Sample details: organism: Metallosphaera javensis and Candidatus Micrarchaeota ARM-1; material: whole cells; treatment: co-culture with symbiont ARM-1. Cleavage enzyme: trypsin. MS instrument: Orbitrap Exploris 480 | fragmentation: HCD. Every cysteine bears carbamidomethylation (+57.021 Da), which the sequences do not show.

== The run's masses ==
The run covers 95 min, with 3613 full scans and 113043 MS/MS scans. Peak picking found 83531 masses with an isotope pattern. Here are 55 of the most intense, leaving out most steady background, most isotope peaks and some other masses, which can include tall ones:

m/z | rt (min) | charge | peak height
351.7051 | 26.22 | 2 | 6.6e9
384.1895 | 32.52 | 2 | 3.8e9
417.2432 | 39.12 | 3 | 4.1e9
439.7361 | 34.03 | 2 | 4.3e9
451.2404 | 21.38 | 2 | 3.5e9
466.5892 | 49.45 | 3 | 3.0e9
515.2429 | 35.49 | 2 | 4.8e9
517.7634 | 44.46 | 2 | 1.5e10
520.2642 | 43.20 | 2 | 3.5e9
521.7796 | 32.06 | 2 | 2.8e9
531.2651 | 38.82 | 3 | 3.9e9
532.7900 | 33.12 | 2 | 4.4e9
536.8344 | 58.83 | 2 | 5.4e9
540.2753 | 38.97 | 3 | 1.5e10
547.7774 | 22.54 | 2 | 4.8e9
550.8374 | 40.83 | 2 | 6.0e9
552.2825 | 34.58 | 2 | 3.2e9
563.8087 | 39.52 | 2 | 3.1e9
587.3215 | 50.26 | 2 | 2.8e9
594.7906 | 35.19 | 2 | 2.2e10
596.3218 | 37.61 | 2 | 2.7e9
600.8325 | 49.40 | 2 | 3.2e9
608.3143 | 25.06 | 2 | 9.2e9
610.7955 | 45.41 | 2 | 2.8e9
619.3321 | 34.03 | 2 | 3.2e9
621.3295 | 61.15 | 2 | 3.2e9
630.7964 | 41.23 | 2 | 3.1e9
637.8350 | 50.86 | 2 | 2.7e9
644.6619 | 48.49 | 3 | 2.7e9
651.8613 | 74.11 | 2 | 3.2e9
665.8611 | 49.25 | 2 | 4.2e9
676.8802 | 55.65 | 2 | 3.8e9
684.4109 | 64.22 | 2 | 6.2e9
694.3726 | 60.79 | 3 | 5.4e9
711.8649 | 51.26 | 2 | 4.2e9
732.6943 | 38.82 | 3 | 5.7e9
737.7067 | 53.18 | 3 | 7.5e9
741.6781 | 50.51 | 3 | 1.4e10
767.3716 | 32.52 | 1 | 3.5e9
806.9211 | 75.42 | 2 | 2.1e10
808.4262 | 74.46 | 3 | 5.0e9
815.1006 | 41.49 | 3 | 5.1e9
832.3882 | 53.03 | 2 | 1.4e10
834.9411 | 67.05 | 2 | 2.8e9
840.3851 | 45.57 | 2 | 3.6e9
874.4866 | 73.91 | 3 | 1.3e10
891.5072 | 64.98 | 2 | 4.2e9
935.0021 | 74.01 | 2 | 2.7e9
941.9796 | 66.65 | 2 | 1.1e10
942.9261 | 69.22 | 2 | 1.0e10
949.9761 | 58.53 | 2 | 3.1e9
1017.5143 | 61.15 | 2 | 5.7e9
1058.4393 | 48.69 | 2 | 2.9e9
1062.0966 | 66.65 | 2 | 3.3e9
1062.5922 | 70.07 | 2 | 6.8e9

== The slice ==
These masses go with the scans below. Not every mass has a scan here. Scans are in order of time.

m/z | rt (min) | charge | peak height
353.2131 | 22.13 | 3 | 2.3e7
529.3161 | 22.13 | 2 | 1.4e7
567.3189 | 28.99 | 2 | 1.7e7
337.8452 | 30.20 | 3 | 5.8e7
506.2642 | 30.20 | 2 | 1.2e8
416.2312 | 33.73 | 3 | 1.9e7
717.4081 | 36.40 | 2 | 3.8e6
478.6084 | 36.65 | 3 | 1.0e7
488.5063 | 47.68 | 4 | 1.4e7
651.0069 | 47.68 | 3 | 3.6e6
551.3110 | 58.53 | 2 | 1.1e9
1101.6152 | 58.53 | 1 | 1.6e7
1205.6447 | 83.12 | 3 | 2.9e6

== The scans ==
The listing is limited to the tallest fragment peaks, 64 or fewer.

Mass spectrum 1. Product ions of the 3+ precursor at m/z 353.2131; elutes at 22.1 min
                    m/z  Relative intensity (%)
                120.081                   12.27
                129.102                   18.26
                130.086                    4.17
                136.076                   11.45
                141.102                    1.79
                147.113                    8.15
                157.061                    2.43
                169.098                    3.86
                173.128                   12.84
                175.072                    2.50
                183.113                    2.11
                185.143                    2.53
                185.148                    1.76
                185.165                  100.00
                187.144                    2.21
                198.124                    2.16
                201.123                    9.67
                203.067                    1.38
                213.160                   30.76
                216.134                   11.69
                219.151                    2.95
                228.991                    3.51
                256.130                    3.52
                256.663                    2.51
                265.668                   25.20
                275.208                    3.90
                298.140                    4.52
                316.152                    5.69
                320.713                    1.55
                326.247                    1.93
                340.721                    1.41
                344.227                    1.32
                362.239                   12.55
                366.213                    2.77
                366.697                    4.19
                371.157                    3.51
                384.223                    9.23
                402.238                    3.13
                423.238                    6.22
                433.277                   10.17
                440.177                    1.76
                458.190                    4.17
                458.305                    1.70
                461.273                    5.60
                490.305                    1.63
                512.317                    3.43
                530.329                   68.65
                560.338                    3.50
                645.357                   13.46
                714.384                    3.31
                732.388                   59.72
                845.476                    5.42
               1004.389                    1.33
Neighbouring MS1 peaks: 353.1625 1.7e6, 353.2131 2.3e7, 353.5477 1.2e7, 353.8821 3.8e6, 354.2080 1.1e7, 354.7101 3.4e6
Best hit: IVISDPASKK (very high)
Explained peaks:
129.102,y1-H2O
130.086,y1-NH3
141.102,internal PA-CO
147.113,y1
169.098,internal PA
173.128,internal IS-CO
175.072,internal SD-CO
183.113,internal IS-H2O
185.165,a2
198.124,internal SK-H2O
201.123,internal IS
203.067,internal SD
213.160,b2
216.134,internal SK
256.130,internal PAS
256.663,y5-H2O 2+
265.668,y5 2+
275.208,y2
298.140,internal ISD-H2O
316.152,internal ISD
326.247,b3
344.227,y3-H2O
362.239,y3
366.697,y7 2+
371.157,internal SDPA
384.223,internal PASK
423.238,y8 2+
433.277,y4
512.317,y5-H2O
530.329,y5
645.357,y6
714.384,y7-H2O
732.388,y7
845.476,y8

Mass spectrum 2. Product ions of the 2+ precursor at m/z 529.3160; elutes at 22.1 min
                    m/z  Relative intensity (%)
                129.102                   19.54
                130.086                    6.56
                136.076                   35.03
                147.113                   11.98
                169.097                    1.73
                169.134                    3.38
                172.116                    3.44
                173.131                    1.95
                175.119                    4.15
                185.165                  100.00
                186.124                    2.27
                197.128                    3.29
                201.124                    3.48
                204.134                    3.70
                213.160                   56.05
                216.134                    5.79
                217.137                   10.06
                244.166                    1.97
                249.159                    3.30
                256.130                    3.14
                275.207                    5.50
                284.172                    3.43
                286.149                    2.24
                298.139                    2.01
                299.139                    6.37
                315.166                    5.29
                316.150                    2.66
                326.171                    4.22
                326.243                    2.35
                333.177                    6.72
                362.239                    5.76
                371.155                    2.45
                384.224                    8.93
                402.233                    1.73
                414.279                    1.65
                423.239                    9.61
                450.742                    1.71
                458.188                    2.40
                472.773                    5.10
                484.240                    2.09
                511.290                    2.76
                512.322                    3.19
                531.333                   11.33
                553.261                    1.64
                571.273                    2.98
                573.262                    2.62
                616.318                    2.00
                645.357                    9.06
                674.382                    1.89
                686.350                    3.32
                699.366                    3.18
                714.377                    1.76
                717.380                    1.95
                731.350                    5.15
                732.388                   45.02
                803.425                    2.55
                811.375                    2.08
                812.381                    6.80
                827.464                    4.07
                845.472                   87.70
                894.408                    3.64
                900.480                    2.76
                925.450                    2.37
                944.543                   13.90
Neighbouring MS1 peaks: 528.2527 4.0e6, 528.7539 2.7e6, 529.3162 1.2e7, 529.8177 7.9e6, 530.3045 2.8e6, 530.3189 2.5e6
The same neutral mass as scan 1, at another charge and at about the same time. Shared peaks include scan 1's b3, y1, y2, y3, y6, y7, y8 and y8 2+.
Best hit: IVISDPASKK (very high)
Explained peaks:
129.102,y1-H2O
130.086,y1-NH3
147.113,y1
169.097,internal PA
185.165,a2
201.124,internal IS
213.160,b2
216.134,internal SK
256.130,internal PAS
275.207,y2
298.139,internal ISD-H2O
316.150,internal ISD
326.243,b3
362.239,y3
371.155,internal SDPA
384.224,internal PASK
423.239,y8 2+
472.773,y9 2+
512.322,y5-H2O
645.357,y6
714.377,y7-H2O
732.388,y7
827.464,y8-H2O
845.472,y8
944.543,y9

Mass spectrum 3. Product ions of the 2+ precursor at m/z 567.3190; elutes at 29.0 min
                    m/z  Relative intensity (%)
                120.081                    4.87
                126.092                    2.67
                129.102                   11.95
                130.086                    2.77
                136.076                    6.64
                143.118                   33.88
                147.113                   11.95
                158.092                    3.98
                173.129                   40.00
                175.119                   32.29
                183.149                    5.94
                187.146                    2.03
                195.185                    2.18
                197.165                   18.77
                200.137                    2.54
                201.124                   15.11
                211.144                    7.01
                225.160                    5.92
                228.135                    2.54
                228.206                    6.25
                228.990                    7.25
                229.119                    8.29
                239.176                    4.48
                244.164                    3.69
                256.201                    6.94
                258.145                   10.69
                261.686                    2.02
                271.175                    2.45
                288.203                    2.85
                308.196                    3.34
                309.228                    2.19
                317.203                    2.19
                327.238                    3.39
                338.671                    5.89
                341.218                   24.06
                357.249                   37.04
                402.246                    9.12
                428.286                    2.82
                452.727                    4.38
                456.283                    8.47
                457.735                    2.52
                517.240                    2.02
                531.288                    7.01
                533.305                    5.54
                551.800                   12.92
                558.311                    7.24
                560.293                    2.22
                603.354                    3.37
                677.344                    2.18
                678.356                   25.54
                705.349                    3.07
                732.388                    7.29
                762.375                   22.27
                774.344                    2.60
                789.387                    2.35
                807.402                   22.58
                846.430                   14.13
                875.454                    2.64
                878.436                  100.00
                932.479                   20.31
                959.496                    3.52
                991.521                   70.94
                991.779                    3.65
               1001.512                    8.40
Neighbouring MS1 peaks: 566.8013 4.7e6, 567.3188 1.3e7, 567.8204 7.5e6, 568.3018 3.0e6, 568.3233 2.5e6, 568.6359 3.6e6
Best hit: K(+14.02)LAEFENIR (high)
Explained peaks:
120.081,F immonium
158.092,y1-NH3
175.119,y1
200.137,internal NI-CO
228.135,internal NI
228.206,a2
239.176,b2-NH3
256.201,b2
271.175,y2-NH3
288.203,y2
309.228,b3-H2O
327.238,b3
402.246,y3
428.286,a4
456.283,b4
531.288,y4
558.311,precursor-H2O 2+
603.354,b5
678.356,y5
732.388,b6
789.387,y6-H2O
807.402,y6
846.430,b7
878.436,y7
991.521,y8

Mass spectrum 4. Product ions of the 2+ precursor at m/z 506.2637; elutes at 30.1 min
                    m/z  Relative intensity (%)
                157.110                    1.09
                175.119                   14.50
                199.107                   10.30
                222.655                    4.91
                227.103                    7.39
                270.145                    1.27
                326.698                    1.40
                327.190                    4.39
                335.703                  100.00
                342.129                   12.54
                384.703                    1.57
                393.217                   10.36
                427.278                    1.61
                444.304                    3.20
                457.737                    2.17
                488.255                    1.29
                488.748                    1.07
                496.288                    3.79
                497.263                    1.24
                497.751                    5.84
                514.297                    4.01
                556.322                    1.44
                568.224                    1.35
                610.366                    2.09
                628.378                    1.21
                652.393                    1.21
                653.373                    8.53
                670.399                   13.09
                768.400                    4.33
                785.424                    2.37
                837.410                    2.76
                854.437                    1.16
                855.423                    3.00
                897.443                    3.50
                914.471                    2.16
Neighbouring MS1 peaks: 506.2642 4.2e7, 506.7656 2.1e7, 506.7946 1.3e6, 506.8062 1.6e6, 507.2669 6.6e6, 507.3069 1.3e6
Best hit: PEDPELRR (very high)
Explained peaks:
157.110,y1-H2O
175.119,y1
199.107,a2
227.103,b2
326.698,y5-H2O 2+
327.190,y5-NH3 2+
335.703,y5 2+
342.129,b3
384.703,y6-NH3 2+
393.217,y6 2+
427.278,y3-NH3
444.304,y3
457.737,y7 2+
496.288,internal PELR
497.263,precursor-H2O 2+
497.751,precursor-NH3 2+
556.322,y4-NH3
568.224,b5
652.393,y5-H2O
653.373,y5-NH3
670.399,y5
768.400,y6-NH3
785.424,y6
837.410,b7
897.443,y7-NH3
914.471,y7

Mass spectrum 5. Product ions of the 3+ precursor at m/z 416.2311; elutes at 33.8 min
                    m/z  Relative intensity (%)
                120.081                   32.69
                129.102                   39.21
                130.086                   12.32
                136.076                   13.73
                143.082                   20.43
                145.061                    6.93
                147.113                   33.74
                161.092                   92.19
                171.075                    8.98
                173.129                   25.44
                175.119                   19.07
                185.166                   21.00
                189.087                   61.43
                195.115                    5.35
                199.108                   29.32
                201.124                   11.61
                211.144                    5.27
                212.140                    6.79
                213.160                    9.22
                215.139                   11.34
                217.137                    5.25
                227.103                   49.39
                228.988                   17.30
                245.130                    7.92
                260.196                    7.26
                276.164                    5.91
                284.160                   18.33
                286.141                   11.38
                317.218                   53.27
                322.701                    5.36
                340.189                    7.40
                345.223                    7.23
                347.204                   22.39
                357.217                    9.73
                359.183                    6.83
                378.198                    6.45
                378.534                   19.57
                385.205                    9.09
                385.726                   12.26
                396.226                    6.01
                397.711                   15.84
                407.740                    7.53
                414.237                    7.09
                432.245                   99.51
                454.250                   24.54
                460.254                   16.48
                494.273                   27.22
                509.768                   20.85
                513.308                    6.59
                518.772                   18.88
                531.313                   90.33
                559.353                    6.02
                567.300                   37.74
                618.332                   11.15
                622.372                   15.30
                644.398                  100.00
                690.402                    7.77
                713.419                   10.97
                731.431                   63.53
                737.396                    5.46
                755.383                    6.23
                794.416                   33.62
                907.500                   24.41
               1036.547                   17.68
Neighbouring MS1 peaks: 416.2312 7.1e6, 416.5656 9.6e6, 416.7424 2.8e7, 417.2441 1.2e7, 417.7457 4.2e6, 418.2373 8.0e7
Best hit: IPEIGDKFATR (very high)
Explained peaks:
120.081,F immonium
175.119,y1
211.144,b2
276.164,y2
286.141,internal IGD
340.189,b3
347.204,y3
378.534,y10 3+
397.711,y7 2+
414.237,internal IGDK
454.250,y8 2+
494.273,y4
509.768,y9-H2O 2+
518.772,y9 2+
567.300,y10 2+
622.372,y5
737.396,y6
794.416,y7
907.500,y8
1036.547,y9

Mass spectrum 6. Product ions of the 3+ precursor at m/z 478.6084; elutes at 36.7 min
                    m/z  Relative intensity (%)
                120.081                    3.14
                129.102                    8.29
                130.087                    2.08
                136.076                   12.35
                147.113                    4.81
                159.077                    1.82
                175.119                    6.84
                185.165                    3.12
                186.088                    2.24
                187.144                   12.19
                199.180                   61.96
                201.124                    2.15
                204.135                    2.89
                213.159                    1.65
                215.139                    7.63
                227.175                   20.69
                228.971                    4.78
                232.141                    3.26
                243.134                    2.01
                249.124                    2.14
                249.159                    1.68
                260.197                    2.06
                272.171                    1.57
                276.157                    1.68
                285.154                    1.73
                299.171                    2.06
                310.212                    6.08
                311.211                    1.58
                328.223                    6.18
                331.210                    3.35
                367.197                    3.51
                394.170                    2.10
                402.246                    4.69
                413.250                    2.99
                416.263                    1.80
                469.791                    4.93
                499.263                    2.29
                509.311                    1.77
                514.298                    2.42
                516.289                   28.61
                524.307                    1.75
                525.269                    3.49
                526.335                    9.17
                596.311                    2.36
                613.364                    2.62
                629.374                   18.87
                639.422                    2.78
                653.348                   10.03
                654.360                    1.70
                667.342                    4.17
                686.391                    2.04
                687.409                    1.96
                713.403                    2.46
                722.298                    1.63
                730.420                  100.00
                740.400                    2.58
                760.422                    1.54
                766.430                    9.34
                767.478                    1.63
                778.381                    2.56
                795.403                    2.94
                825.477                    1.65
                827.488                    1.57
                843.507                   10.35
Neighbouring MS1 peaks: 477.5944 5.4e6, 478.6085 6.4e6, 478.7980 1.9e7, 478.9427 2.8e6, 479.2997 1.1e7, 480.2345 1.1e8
Best hit: KAINVLQAASAYGK (high)
Explained peaks:
129.102,y1-H2O
130.087,y1-NH3
136.076,Y immonium
147.113,y1
204.135,y2
311.211,b6-H2O 2+
367.197,y3
509.311,b5-NH3
525.269,y5
526.335,b5
596.311,y6
639.422,b6
667.342,y7
767.478,b7
778.381,y8-NH3
795.403,y8

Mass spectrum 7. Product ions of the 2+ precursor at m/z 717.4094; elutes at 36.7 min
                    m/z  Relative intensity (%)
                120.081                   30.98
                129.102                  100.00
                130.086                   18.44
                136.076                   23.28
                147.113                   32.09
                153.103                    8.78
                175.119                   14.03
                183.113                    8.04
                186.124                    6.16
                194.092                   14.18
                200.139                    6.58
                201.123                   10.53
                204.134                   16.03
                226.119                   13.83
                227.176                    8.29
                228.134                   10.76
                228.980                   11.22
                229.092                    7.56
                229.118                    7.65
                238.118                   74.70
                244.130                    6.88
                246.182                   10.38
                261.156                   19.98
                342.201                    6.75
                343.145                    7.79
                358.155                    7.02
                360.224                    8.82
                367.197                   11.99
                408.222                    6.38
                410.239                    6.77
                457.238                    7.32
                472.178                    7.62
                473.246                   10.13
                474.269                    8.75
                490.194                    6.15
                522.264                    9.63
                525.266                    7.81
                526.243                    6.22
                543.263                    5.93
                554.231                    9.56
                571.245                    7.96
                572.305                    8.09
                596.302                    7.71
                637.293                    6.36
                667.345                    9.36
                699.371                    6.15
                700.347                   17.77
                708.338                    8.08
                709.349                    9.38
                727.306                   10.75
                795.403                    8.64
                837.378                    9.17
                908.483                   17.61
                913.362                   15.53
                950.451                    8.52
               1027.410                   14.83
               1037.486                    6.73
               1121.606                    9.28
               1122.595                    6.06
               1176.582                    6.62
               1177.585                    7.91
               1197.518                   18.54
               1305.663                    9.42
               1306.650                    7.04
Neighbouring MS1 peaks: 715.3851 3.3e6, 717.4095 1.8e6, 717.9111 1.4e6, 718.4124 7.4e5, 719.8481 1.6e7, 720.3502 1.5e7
The same neutral mass as scan 6, in a different charge state and at about the same time. The peaks in common include scan 6's y1, y2, y3, y5, y6, y7 and y8.
Best hit: KAINVLQAASAYGK (very high)
Explained peaks:
129.102,y1-H2O
130.086,y1-NH3
136.076,Y immonium
147.113,y1
183.113,b2-NH3
186.124,y2-H2O
200.139,b2
204.134,y2
367.197,y3
410.239,b4-NH3
525.266,y5
596.302,y6
667.345,y7
795.403,y8
908.483,y9
1121.606,y11

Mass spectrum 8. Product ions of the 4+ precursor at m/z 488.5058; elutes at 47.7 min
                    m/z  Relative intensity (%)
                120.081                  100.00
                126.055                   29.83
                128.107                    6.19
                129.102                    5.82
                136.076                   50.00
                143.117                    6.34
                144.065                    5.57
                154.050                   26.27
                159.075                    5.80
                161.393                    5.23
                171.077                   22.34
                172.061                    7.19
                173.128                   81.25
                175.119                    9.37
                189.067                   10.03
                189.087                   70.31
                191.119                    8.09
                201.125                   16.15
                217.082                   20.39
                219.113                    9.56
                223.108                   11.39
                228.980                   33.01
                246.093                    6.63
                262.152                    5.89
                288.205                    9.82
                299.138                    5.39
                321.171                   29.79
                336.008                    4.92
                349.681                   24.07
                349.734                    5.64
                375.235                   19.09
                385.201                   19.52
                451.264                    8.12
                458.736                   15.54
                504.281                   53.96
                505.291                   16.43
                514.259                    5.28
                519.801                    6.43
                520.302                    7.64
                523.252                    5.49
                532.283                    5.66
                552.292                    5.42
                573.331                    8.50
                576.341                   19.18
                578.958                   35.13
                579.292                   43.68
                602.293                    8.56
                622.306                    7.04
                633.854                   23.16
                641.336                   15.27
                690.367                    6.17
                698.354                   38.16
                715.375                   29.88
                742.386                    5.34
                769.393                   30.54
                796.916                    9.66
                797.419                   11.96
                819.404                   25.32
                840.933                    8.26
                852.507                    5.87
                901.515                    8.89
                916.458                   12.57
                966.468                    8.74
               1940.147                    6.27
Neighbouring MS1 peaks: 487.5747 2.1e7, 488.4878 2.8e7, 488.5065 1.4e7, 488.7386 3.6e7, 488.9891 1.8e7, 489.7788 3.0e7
Best hit: none found

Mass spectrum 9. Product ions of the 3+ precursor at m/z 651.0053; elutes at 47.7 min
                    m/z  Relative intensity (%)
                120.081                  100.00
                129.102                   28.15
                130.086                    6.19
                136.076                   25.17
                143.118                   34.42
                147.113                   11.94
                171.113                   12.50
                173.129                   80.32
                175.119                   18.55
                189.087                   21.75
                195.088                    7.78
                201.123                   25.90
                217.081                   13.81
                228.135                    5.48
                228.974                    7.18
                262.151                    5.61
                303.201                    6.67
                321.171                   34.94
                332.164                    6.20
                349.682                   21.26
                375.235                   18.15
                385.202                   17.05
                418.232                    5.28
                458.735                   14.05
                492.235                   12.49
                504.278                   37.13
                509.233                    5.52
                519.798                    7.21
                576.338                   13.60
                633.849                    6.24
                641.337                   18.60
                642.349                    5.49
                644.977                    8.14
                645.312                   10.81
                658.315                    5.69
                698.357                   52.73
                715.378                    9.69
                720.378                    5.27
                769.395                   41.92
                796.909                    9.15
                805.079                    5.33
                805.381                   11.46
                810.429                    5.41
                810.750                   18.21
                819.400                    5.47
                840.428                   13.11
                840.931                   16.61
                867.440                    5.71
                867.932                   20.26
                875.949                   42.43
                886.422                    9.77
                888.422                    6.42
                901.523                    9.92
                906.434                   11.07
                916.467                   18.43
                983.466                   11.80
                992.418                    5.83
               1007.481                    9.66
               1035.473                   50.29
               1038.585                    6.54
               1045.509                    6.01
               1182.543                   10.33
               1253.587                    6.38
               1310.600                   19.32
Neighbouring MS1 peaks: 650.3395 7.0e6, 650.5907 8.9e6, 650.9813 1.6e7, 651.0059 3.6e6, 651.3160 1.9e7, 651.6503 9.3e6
Best hit: unknown

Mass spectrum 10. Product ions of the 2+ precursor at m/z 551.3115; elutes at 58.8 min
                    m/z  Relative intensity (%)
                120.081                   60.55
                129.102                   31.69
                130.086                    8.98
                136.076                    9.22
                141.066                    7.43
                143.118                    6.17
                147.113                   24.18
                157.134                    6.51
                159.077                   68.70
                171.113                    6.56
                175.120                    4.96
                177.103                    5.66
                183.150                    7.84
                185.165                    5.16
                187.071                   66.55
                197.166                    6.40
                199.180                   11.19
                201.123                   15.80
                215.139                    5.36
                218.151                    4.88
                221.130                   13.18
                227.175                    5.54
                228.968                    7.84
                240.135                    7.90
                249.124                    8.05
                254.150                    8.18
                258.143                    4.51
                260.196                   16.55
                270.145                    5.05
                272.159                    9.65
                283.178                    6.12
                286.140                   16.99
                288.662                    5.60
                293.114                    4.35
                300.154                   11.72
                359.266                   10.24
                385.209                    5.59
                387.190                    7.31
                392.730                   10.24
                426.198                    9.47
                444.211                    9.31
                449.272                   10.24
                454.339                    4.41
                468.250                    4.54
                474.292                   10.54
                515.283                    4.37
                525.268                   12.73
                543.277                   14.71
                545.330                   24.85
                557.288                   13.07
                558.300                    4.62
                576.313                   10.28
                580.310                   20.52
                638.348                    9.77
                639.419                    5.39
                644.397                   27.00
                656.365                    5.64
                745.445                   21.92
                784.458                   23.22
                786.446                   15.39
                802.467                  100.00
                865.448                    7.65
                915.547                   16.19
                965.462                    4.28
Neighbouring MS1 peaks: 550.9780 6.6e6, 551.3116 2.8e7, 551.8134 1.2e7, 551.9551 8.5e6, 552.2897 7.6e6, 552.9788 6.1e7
Best hit: DALGTVADVIK (very high)
Explained peaks:
129.102,y1-H2O
130.086,y1-NH3
143.118,internal LG-CO
147.113,y1
159.077,a2
171.113,internal LG
187.071,b2
201.123,internal TV
240.135,internal GTV-H2O
258.143,internal GTV
260.196,y2
272.159,a3
286.140,internal VAD
300.154,b3
359.266,y3
385.209,internal VADV
392.730,y8-H2O 2+
449.272,y9-H2O 2+
474.292,y4
545.330,y5
557.288,b6
644.397,y6
745.445,y7
784.458,y8-H2O
802.467,y8
915.547,y9

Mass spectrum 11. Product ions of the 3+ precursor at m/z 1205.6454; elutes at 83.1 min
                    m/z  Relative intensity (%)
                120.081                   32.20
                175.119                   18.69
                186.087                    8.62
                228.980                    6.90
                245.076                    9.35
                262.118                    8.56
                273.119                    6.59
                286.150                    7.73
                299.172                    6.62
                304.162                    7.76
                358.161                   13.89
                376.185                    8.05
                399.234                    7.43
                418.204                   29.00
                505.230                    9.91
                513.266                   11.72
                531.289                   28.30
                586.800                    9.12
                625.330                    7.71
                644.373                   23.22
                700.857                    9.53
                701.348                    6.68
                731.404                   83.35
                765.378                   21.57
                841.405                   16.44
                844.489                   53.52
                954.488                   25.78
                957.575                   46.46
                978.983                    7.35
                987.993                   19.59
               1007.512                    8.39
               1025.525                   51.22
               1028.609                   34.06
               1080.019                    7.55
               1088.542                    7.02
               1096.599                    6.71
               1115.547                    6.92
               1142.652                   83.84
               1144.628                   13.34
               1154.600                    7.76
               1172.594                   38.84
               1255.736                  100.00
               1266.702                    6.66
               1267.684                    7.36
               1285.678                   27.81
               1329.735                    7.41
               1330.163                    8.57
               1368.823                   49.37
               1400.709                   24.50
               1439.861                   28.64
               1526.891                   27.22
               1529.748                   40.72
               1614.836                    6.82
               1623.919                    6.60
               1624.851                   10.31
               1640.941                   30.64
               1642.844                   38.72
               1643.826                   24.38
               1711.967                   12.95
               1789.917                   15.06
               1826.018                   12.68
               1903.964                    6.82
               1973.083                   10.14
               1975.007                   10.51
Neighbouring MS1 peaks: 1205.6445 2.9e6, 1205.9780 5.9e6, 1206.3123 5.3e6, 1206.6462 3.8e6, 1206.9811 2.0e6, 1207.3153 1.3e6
Best hit: ERLPESELAFLDEIFNANSAILNALLSLLNER (very high)
Explained peaks:
120.081,F immonium
175.119,y1
186.087,internal NA
245.076,internal DE
262.118,internal FN
273.119,internal ANS
286.150,b2
299.172,internal LNA
304.162,y2
358.161,internal LDE
376.185,internal FLD
399.234,b3
418.204,y3
505.230,internal FLDE
513.266,b9 2+
531.289,y4
586.800,b10 2+
625.330,b5
644.373,y5
700.857,b12 2+
731.404,y6
765.378,b13 2+
841.405,b7
844.489,y7
954.488,b8
957.575,y8
978.983,b17-H2O 2+
987.993,b17 2+
1007.512,b9-H2O
1025.525,b9
1028.609,y9
1080.019,b19-NH3 2+
1142.652,y10
1172.594,b10
1255.736,y11
1285.678,b11
1368.823,y12
1400.709,b12
1439.861,y13
1526.891,y14
1529.748,b13
1614.836,a14
1623.919,y15-NH3
1640.941,y15
1642.844,b14
1711.967,y16
1789.917,b15
1826.018,y17
1973.083,y18

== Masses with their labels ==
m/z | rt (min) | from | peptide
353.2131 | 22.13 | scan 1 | IVISDPASKK
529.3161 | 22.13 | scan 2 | IVISDPASKK
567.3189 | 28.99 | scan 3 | K(+14.02)LAEFENIR
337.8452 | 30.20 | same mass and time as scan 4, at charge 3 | PEDPELRR
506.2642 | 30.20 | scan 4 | PEDPELRR
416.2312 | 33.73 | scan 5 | IPEIGDKFATR
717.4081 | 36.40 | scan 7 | KAINVLQAASAYGK
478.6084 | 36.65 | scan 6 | KAINVLQAASAYGK
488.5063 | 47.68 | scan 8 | unknown
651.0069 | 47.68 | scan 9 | unknown
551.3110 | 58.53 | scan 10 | DALGTVADVIK
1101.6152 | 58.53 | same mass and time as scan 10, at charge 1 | DALGTVADVIK
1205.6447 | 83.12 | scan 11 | ERLPESELAFLDEIFNANSAILNALLSLLNER